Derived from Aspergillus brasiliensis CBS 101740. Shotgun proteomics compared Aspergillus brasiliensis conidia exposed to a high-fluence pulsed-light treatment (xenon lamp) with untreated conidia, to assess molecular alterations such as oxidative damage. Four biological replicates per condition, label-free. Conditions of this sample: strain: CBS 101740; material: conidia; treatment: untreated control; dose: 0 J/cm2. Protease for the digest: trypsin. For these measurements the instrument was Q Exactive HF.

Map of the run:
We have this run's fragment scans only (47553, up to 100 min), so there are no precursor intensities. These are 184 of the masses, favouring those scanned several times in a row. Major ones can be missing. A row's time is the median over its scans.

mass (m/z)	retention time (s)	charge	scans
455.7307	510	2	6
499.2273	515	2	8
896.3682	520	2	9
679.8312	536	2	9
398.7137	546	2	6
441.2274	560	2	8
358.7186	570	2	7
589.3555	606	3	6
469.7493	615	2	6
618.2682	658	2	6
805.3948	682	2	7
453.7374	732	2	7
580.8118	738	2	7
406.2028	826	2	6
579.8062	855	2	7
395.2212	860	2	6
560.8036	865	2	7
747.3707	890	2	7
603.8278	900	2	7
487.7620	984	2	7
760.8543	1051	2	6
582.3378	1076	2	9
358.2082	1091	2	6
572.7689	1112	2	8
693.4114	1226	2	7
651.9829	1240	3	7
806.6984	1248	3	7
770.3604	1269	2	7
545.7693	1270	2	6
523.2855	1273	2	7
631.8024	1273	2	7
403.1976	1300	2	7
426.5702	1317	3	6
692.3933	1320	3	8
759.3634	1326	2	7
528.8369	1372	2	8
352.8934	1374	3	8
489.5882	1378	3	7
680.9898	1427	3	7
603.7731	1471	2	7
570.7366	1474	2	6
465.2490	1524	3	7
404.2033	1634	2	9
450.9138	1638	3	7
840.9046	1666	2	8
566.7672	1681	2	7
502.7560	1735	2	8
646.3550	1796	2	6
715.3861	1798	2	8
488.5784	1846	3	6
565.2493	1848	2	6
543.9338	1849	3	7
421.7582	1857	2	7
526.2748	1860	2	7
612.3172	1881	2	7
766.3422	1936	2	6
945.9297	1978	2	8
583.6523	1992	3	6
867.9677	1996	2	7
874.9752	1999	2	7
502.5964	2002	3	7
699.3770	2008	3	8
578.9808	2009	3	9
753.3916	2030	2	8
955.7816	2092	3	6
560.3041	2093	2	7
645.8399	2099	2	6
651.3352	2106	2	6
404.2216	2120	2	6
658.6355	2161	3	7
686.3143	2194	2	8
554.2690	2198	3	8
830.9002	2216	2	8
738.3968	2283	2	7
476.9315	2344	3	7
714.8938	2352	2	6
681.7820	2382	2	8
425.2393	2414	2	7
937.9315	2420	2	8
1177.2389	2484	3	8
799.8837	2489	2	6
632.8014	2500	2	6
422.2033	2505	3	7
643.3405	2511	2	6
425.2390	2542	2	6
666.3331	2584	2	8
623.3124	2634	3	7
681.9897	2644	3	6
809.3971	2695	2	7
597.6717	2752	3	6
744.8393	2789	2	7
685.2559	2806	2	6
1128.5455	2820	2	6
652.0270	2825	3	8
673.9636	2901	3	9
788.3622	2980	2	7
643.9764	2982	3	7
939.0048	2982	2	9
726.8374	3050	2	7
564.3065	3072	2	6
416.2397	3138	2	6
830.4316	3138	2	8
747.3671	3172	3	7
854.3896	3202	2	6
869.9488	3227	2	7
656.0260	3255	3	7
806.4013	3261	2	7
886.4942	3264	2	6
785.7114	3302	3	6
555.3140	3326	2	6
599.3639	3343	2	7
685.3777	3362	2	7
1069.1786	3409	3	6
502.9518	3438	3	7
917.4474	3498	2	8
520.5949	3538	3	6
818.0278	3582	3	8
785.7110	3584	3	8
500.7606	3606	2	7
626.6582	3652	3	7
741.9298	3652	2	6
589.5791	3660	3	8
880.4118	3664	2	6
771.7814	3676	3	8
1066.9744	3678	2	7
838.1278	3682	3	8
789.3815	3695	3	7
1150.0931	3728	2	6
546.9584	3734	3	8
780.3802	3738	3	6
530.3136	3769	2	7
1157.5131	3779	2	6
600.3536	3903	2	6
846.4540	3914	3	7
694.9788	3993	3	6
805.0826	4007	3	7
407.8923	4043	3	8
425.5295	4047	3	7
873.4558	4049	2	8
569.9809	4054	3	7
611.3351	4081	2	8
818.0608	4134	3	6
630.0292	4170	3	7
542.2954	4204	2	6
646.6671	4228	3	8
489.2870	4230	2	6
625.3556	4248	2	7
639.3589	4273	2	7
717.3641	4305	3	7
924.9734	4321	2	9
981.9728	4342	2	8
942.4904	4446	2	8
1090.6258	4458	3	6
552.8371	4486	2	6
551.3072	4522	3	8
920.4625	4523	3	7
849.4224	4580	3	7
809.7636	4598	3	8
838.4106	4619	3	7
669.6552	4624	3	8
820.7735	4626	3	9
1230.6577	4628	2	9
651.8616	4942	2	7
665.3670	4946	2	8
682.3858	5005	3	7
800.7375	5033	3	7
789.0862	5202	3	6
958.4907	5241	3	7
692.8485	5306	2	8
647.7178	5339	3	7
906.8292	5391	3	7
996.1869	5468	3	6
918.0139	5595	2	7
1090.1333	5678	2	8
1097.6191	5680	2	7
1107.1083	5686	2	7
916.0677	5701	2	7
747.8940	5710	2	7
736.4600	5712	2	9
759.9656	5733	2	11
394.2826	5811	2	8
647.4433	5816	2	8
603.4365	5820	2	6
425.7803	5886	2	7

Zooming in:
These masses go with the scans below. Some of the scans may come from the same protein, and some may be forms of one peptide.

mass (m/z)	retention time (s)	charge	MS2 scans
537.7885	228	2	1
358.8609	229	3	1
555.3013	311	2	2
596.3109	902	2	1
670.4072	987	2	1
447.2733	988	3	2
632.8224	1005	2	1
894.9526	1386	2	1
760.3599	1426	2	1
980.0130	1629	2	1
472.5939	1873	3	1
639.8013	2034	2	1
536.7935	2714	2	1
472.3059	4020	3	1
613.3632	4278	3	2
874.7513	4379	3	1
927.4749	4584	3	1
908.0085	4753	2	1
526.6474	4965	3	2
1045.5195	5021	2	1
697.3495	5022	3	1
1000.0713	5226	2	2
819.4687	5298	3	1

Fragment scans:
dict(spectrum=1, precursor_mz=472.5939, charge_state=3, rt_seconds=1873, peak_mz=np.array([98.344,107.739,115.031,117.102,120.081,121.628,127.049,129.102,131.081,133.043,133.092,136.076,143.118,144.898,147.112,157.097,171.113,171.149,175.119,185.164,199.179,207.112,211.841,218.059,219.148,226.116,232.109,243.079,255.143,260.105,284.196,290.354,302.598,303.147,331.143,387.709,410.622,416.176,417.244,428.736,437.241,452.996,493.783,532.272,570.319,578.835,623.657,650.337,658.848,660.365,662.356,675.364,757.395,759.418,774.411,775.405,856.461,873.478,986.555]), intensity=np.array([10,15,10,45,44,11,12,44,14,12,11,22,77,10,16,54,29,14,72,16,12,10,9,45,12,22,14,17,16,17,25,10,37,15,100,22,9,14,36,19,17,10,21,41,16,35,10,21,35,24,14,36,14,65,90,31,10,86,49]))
What it could be:
1. VC[+57.0215]GLIVNKDIER [confident, 99%]
Explained peaks: {"y1+": 175.119, "y3+": 417.244, "y4+": 532.272, "y5+": 660.365, "y6+": 774.411, "y6++": 387.709, "y7+": 873.478, "y7++": 437.241, "y8+": 986.555, "y8++": 493.783, "y10++": 578.835, "y11++": 658.848, "b2+": 260.105, "y6-NH3+": 757.395, "y7-NH3+": 856.461, "y7-NH3++": 428.736, "y10-NH3++": 570.319, "y11-NH3++": 650.337, "a2+": 232.109, "GLI internal": 284.196, "C[+57.0215]GL internal": 331.143, "imm. C(cam)": 133.043}

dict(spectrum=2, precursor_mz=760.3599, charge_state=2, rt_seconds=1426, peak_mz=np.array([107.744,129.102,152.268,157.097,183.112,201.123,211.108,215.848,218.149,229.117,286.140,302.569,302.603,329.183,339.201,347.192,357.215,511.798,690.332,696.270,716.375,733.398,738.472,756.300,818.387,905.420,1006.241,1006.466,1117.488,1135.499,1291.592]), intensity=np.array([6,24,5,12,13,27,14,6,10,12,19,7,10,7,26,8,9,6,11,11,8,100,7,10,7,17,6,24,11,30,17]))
What it could be:
1. EVGVETSQEDVEAK [confident, 99%]
Explained peaks: {"y2+": 218.149, "y3+": 347.192, "y6+": 690.332, "y7+": 818.387, "y8+": 905.420, "y9+": 1006.466, "y10+": 1135.499, "y12+": 1291.592, "b2+": 229.117, "b3+": 286.140, "y1-H2O+": 129.102, "y3-H2O+": 329.183, "y10-H2O+": 1117.488, "b2-H2O+": 211.108, "a2+": 201.123, "VG internal": 157.097}

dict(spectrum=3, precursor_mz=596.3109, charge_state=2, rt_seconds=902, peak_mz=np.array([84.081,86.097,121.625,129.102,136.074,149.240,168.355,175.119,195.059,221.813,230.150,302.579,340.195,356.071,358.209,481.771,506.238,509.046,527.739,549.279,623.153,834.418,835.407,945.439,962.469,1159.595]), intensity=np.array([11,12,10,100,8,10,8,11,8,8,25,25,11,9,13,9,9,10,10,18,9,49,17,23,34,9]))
What it could be:
1. TKQGLDTLC[+57.0215]R [probable, 90%]
Explained peaks: {"y1+": 175.119, "y4+": 549.279, "y7+": 834.418, "y8+": 962.469, "b2+": 230.150, "b3+": 358.209, "y8-NH3+": 945.439, "b3-H2O+": 340.195, "imm. K-NH3": 84.081, "imm. L/I": 86.097}

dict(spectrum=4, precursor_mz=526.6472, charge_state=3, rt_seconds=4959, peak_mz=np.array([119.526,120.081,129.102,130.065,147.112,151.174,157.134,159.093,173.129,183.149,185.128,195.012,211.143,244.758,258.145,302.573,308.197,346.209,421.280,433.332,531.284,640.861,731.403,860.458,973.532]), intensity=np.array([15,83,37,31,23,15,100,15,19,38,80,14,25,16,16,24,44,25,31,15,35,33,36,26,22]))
What it could be:
1. AILPPILESLANAQK [confident, 99%]
Explained peaks: {"y1+": 147.112, "y3+": 346.209, "y5+": 531.284, "y7+": 731.403, "y8+": 860.458, "y9+": 973.532, "y12++": 640.861, "b2+": 185.128, "y1-H2O+": 129.102, "y2-NH3+": 258.145, "a2+": 157.134, "LP-CO internal": 183.149, "LP internal": 211.143, "LPP internal": 308.197, "ILPP internal": 421.280}

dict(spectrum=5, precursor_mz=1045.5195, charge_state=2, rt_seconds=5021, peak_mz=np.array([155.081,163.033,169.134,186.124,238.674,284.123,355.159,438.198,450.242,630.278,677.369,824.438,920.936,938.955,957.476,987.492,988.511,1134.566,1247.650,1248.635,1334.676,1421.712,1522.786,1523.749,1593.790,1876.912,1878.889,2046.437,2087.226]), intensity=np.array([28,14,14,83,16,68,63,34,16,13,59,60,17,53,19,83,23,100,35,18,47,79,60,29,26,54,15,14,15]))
What it could be:
1. NVPGEATSSLFYFGGLGAFR [confident, 99%]
Explained peaks: {"y4+": 450.242, "y7+": 677.369, "y8+": 824.438, "y9+": 987.492, "y10+": 1134.566, "y11+": 1247.650, "y12+": 1334.676, "y13+": 1421.712, "y15+": 1593.790, "y18+": 1876.912, "y18++": 938.955, "a2+": 186.124, "PG internal": 155.081, "PGE internal": 284.123, "PGEA internal": 355.159}

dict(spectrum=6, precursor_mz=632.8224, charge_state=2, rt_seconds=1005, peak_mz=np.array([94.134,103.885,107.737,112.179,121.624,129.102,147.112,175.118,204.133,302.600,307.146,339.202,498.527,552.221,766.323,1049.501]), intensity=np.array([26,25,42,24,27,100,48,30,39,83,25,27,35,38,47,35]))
What it could be:
1. KSAVIVDNMC[+57.0215]K [confident, 99%]
Explained peaks: {"y1+": 147.112, "y2+": 307.146, "y4+": 552.221, "y6+": 766.323, "y9+": 1049.501, "y1-H2O+": 129.102}

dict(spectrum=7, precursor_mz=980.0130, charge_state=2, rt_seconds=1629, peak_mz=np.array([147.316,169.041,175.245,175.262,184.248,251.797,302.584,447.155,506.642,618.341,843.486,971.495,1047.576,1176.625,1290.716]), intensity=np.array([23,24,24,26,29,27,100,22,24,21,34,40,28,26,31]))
What it could be:
1. AINNEQLEGFPKKDEVK [probable, 90%]
Explained peaks: {"y5+": 618.341, "y7+": 843.486, "y9+": 1047.576, "y10+": 1176.625, "parent-NH3++": 971.495}

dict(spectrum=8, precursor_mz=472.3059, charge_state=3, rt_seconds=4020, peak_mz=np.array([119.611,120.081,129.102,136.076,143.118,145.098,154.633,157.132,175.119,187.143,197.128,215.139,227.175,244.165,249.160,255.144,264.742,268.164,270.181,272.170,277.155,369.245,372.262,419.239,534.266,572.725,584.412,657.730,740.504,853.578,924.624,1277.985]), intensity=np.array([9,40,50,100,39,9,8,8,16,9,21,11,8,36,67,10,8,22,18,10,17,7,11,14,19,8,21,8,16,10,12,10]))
What it could be:
1. YLLTALGVLVKPK [confident, 99%]
Explained peaks: {"y2+": 244.165, "y3+": 372.262, "y5+": 584.412, "y7+": 740.504, "y9+": 924.624, "b2+": 277.155, "y1-H2O+": 129.102, "a2+": 249.160, "LT-CO internal": 187.143, "LT-H2O internal": 197.128, "LT internal": 215.139, "LL internal": 227.175, "LGV internal": 270.181, "imm. Y": 136.076}

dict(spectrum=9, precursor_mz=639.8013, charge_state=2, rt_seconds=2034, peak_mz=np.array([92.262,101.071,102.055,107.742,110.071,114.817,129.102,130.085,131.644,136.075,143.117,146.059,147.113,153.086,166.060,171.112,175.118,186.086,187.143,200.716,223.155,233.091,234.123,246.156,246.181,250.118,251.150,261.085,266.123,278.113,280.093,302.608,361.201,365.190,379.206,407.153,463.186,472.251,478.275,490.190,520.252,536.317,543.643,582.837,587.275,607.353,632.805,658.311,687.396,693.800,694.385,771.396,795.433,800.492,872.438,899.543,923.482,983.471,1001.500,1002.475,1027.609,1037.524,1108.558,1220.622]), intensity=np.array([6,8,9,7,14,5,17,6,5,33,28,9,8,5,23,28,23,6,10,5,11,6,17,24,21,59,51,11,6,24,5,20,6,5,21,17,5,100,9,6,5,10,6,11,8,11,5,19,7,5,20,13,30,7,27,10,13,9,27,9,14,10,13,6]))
What it could be:
1. NYETLADPEAR [confident, 99%]
Explained peaks: {"y1+": 175.118, "y2+": 246.156, "y4+": 472.251, "y5+": 587.275, "y6+": 658.311, "y7+": 771.396, "y8+": 872.438, "y9+": 1001.500, "b2+": 278.113, "b3+": 407.153, "y9-H2O+": 983.471, "b2-NH3+": 261.085, "b4-H2O+": 490.190, "a2+": 250.118, "imm. E": 102.055, "imm. Y": 136.075}
Apparently also in the isolation window: IHQVIGAVVDVK, charge 2, m/z 639.38; its peaks: y1+ 147.113, y2+ 246.181, b2+ 251.150, b3+ 379.206, b4+ 478.275, y7+ 687.396, y10+ 1027.609

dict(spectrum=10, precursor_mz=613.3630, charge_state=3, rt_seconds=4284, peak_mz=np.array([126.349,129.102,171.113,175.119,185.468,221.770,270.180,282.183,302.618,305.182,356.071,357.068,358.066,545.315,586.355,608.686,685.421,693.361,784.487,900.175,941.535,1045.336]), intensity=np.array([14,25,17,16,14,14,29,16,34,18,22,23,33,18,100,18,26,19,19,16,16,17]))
What it could be:
1. VGLIGVGSSGVQVVPAIASK [probable, 90%]
Explained peaks: {"y3+": 305.182, "y6+": 586.355, "y7+": 685.421, "y8+": 784.487, "b3+": 270.180, "a2+": 129.102, "GL internal": 171.113, "PAI internal": 282.183}

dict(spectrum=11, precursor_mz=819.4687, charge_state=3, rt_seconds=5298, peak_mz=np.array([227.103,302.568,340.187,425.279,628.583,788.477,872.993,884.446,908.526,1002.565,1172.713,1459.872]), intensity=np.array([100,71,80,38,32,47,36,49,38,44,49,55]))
What it could be:
1. IPEISTAGDISTVSAILKEILSAK [probable, 90%]
Explained peaks: {"y7+": 788.477, "y11+": 1172.713, "y14+": 1459.872, "y17++": 872.993, "y18++": 908.526, "y20++": 1002.565, "b3+": 340.187, "b9+": 884.446, "PE internal": 227.103}

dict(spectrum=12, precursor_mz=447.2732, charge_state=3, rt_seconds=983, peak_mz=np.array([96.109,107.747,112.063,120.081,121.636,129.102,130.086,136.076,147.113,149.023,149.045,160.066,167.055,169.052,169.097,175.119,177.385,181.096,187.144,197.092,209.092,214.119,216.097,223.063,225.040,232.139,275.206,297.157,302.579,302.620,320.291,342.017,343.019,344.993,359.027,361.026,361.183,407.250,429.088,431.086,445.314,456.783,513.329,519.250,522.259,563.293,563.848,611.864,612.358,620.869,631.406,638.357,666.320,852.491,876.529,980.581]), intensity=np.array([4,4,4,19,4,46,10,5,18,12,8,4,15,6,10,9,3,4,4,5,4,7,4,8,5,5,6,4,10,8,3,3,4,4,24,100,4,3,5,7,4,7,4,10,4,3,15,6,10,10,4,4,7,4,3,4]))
What it could be:
1. VNTLVRPDGLKK [confident, 99%]
Explained peaks: {"y1+": 147.113, "y2+": 275.206, "y4+": 445.314, "y7++": 407.250, "y8++": 456.783, "y9++": 513.329, "y10++": 563.848, "y11++": 620.869, "b2+": 214.119, "y1-H2O+": 129.102, "y1-NH3+": 130.086, "y11-H2O++": 611.864, "y11-NH3++": 612.358, "b2-NH3+": 197.092, "b3-H2O+": 297.157}

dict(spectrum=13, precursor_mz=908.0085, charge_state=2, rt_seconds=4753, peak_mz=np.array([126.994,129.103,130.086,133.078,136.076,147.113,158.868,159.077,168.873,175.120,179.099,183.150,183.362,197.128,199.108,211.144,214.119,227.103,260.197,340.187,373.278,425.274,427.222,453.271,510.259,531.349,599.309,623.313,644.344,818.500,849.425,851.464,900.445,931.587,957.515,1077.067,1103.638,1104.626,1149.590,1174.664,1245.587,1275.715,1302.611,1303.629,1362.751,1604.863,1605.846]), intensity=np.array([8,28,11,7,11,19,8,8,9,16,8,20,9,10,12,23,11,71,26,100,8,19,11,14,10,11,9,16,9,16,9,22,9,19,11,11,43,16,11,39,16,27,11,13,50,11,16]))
What it could be:
1. IPEISTAGDISTVSAILK [confident, 99%]
Explained peaks: {"y1+": 147.113, "y2+": 260.197, "y3+": 373.278, "y5+": 531.349, "y8+": 818.500, "y9+": 931.587, "y11+": 1103.638, "y12+": 1174.664, "y13+": 1275.715, "y14+": 1362.751, "y16+": 1604.863, "y17++": 851.464, "b2+": 211.144, "b3+": 340.187, "b4+": 453.271, "y1-H2O+": 129.103, "y1-NH3+": 130.086, "a2+": 183.150, "a4+": 425.274, "SA internal": 159.077, "PE-CO internal": 199.108, "PE internal": 227.103, "PEIS internal": 427.222}

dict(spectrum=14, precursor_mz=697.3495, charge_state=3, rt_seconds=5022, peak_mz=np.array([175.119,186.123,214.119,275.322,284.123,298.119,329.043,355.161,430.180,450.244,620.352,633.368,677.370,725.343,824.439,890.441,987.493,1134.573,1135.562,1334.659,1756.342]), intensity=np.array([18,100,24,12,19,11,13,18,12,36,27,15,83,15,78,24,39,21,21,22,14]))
Same neutral mass as scan 5, in a different charge state and at about the same time. Shared peaks include scan 5's y4+, y7+, y8+, y9+ and y10+.
What it could be:
1. NVPGEATSSLFYFGGLGAFR [probable, 90%]
Explained peaks: {"y1+": 175.119, "y4+": 450.244, "y6+": 620.352, "y7+": 677.370, "y8+": 824.439, "y9+": 987.493, "y10+": 1134.573, "y17++": 890.441, "b2+": 214.119, "a2+": 186.123, "PGE internal": 284.123, "PGEA internal": 355.161}

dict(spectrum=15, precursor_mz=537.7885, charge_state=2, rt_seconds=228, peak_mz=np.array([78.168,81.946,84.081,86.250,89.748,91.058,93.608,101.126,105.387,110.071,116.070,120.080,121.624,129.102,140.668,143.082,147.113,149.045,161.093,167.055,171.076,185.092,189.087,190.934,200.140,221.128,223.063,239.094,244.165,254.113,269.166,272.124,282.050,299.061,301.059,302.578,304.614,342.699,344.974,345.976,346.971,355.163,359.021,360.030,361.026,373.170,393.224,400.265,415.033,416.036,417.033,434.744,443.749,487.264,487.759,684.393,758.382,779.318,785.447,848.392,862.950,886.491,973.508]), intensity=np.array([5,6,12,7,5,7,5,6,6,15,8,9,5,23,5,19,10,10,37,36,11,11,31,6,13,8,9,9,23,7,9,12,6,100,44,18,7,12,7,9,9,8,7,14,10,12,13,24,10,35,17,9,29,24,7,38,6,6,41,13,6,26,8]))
What it could be:
1. TSTTFHRPK [confident, 99%]
Explained peaks: {"y1+": 147.113, "y2+": 244.165, "y3+": 400.265, "y4++": 269.166, "y5+": 684.393, "y5++": 342.699, "y6+": 785.447, "y6++": 393.224, "y7+": 886.491, "y7++": 443.749, "y8+": 973.508, "y8++": 487.264, "b2+": 189.087, "y1-H2O+": 129.102, "y7-H2O++": 434.744, "b2-H2O+": 171.076, "b3-H2O+": 272.124, "b4-H2O+": 373.170, "a2+": 161.093, "imm. K-NH3": 84.081, "imm. H": 110.071, "imm. F": 120.080}

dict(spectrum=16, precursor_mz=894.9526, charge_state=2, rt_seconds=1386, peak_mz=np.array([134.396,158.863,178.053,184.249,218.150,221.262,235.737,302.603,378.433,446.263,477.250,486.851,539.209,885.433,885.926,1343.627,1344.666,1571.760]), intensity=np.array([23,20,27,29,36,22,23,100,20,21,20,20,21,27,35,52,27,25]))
What it could be:
1. LREVGVETSQEDVEAK [possible, 60%]
Explained peaks: {"y2+": 218.150, "y4+": 446.263, "b12+": 1343.627, "b14+": 1571.760, "b9-H2O++": 477.250}

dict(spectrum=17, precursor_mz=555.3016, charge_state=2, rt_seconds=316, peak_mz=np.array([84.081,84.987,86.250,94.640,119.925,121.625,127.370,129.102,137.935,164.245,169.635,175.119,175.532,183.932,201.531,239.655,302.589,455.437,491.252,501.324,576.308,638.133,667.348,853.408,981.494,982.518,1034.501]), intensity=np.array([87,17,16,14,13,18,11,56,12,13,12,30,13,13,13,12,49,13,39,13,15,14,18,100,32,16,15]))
What it could be:
1. KKGETLYDR [confident, 99%]
Explained peaks: {"y1+": 175.119, "y5+": 667.348, "y7+": 853.408, "y8+": 981.494, "y8++": 491.252, "imm. K-NH3": 84.081}

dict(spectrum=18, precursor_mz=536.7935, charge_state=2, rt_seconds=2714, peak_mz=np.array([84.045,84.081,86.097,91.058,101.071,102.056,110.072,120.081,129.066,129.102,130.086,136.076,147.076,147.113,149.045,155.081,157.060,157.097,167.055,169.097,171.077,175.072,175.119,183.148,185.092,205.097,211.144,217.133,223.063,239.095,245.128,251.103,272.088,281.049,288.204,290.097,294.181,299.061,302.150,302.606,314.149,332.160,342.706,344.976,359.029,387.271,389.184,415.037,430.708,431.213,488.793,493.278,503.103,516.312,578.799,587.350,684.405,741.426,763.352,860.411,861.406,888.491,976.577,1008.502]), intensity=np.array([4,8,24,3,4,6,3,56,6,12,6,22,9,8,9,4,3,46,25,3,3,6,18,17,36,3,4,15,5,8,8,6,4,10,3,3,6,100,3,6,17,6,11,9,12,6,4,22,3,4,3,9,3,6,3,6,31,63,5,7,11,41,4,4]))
What it could be:
1. SPFGPAEVIR [confident, 99%]
Explained peaks: {"y1+": 175.119, "y2+": 288.204, "y3+": 387.271, "y4+": 516.312, "y5+": 587.350, "y5++": 294.181, "y6+": 684.405, "y6++": 342.706, "y7+": 741.426, "y8+": 888.491, "y9++": 493.278, "b2+": 185.092, "b3+": 332.160, "b4+": 389.184, "b3-H2O+": 314.149, "a2+": 157.097, "GP internal": 155.081, "PA internal": 169.097, "FG internal": 205.097, "PF-CO internal": 217.133, "PF internal": 245.128, "PFG internal": 302.150, "imm. E-H2O": 84.045, "imm. L/I": 86.097, "imm. E": 102.056, "imm. F": 120.081}

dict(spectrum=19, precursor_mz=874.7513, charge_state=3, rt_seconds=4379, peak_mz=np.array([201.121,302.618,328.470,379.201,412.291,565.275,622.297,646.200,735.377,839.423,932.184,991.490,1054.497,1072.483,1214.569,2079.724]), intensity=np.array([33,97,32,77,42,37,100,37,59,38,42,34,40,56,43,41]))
What it could be:
1. TVYVEHDLDAADTEQTVIGWTMK [probable, 90%]
Explained peaks: {"y3+": 379.201, "y4+": 565.275, "y5+": 622.297, "y6+": 735.377, "b2+": 201.121, "b9+": 1072.483, "b11+": 1214.569}

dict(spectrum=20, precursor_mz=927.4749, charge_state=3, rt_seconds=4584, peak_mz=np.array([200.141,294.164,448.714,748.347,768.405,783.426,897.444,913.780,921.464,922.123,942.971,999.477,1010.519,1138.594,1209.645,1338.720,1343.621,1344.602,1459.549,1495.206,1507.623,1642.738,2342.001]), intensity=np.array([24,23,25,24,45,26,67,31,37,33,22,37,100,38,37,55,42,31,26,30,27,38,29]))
What it could be:
1. LREVGVETSQEDVEAKLEEFGFLR [probable, 90%]
Explained peaks: {"y6+": 768.405, "y7+": 897.444, "y8+": 1010.519, "y9+": 1138.594, "y10+": 1209.645, "y11+": 1338.720, "y17++": 999.477, "b7+": 783.426, "b12+": 1343.621, "parent-H2O+++": 921.464}

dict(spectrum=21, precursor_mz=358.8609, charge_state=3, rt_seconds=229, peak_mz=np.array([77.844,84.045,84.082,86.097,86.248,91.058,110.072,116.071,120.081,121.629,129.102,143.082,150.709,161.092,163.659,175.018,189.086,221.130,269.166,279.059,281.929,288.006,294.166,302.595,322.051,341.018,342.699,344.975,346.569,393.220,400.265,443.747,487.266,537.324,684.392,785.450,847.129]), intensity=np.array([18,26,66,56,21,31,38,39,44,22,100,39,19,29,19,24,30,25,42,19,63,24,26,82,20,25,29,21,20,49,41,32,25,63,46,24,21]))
Same neutral mass as scan 15, at another charge and at about the same time. Shared peaks include that scan's b2+, y3+, y4++, y5+, y5++, y6++, y7++ and y8++.
What it could be:
1. TSTTFHRPK [confident, 99%]
Explained peaks: {"y3+": 400.265, "y4+": 537.324, "y4++": 269.166, "y5+": 684.392, "y5++": 342.699, "y6++": 393.220, "y7++": 443.747, "y8++": 487.266, "b2+": 189.086, "y1-H2O+": 129.102, "a2+": 161.092, "imm. K-NH3": 84.082, "imm. H": 110.072, "imm. F": 120.081}

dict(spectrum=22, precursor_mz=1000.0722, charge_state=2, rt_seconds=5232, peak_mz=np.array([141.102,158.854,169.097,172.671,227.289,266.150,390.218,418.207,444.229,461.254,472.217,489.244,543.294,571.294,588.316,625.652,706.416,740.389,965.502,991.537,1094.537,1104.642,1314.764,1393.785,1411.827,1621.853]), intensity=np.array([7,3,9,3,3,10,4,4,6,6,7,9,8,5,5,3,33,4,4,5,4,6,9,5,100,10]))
What it could be:
1. VAFGNVPPLLEIQVSFLR [possible, 60%]
Explained peaks: {"y9+": 1104.642, "y11+": 1314.764, "y12+": 1411.827, "y12++": 706.416, "b5+": 489.244, "b6+": 588.316, "b5-NH3+": 472.217, "b6-NH3+": 571.294, "FGNV internal": 418.207}

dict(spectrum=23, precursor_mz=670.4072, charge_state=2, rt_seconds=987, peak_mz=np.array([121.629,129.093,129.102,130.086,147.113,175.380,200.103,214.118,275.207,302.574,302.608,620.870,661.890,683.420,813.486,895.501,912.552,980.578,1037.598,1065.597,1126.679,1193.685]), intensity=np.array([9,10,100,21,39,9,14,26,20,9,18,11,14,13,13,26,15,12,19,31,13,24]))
The same neutral mass as scan 12, in a different charge state and at about the same time. Recurring here: scan 12's b2+, y1+, y2+ and y11++.
What it could be:
1. VNTLVRPDGLKK [confident, 99%]
Explained peaks: {"y1+": 147.113, "y2+": 275.207, "y7+": 813.486, "y8+": 912.552, "y10+": 1126.679, "y11++": 620.870, "b2+": 214.118, "b6+": 683.420, "b8+": 895.501, "b10+": 1065.597, "b11+": 1193.685, "y1-H2O+": 129.102, "y1-NH3+": 130.086, "a10+": 1037.598, "parent-NH3++": 661.890}

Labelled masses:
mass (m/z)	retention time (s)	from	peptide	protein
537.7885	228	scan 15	TSTTFHRPK	Large ribosomal subunit protein uL23 N-terminal domain-containing protein (A0A1L9UAS4)
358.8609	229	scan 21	TSTTFHRPK	Large ribosomal subunit protein uL23 N-terminal domain-containing protein (A0A1L9UAS4)
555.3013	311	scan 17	KKGETLYDR	FAD/NAD(P)-binding domain-containing protein (A0A1L9U6X5)
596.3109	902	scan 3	TKQGLDTLC[+57.0215]R	ABC transporter domain-containing protein (A0A1L9UKX1)
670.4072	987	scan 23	VNTLVRPDGLKK	Large ribosomal subunit protein uL23 N-terminal domain-containing protein (A0A1L9UAS4)
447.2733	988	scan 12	VNTLVRPDGLKK	Large ribosomal subunit protein uL23 N-terminal domain-containing protein (A0A1L9UAS4)
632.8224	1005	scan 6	KSAVIVDNMC[+57.0215]K	ABC transporter domain-containing protein (A0A1L9UKX1)
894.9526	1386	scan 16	LREVGVETSQEDVEAK (uncertain)	ABC transporter domain-containing protein (A0A1L9UKX1), if the peptide is right
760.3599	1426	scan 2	EVGVETSQEDVEAK	ABC transporter domain-containing protein (A0A1L9UKX1)
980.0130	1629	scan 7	AINNEQLEGFPKKDEVK	ABC transporter domain-containing protein (A0A1L9UKX1)
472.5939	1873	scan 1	VC[+57.0215]GLIVNKDIER	ABC transporter domain-containing protein (A0A1L9UKX1)
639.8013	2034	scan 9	NYETLADPEAR	ABC transporter domain-containing protein (A0A1L9UKX1)
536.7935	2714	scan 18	SPFGPAEVIR	FAD/NAD(P)-binding domain-containing protein (A0A1L9U6X5)
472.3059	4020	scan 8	YLLTALGVLVKPK	FAD/NAD(P)-binding domain-containing protein (A0A1L9U6X5)
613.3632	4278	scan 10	VGLIGVGSSGVQVVPAIASK	FAD/NAD(P)-binding domain-containing protein (A0A1L9U6X5)
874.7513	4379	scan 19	TVYVEHDLDAADTEQTVIGWTMK	ABC transporter domain-containing protein (A0A1L9UKX1)
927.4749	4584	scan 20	LREVGVETSQEDVEAKLEEFGFLR	ABC transporter domain-containing protein (A0A1L9UKX1)
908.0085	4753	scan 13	IPEISTAGDISTVSAILK	ABC transporter domain-containing protein (A0A1L9UKX1)
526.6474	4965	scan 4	AILPPILESLANAQK	ABC transporter domain-containing protein (A0A1L9UKX1)
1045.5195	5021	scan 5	NVPGEATSSLFYFGGLGAFR	FAD/NAD(P)-binding domain-containing protein (A0A1L9U6X5)
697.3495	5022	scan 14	NVPGEATSSLFYFGGLGAFR	FAD/NAD(P)-binding domain-containing protein (A0A1L9U6X5)
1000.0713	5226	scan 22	VAFGNVPPLLEIQVSFLR (uncertain)	FAD/NAD(P)-binding domain-containing protein (A0A1L9U6X5), if the peptide is right
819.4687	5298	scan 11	IPEISTAGDISTVSAILKEILSAK	ABC transporter domain-containing protein (A0A1L9UKX1)

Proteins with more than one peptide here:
- Scans 1, 2, 3, 4, 6, 7, 9, 11, 13, 19 and 20: 11 peptides of ABC transporter domain-containing protein (ASPBRDRAFT_29354, A0A1L9UKX1). These scans cover residues 145-159, 214-225, 282-292, 314-324, 327-336, 345-368, 493-532 and 534-557 of its 1064 residues. Scan 16 may belong here too.
- Scans 5, 8, 10, 14, 17 and 18: 5 peptides of FAD/NAD(P)-binding domain-containing protein (ASPBRDRAFT_136090, A0A1L9U6X5). These scans cover residues 135-147, 178-197, 395-403, 501-520 and 536-545 of its 548 residues. Scan 22 may belong here too.
- Scans 12, 15, 21 and 23: 2 peptides of Large ribosomal subunit protein uL23 N-terminal domain-containing protein (ASPBRDRAFT_199197, A0A1L9UAS4). These scans cover residues 39-47 and 121-132 of its 154 residues.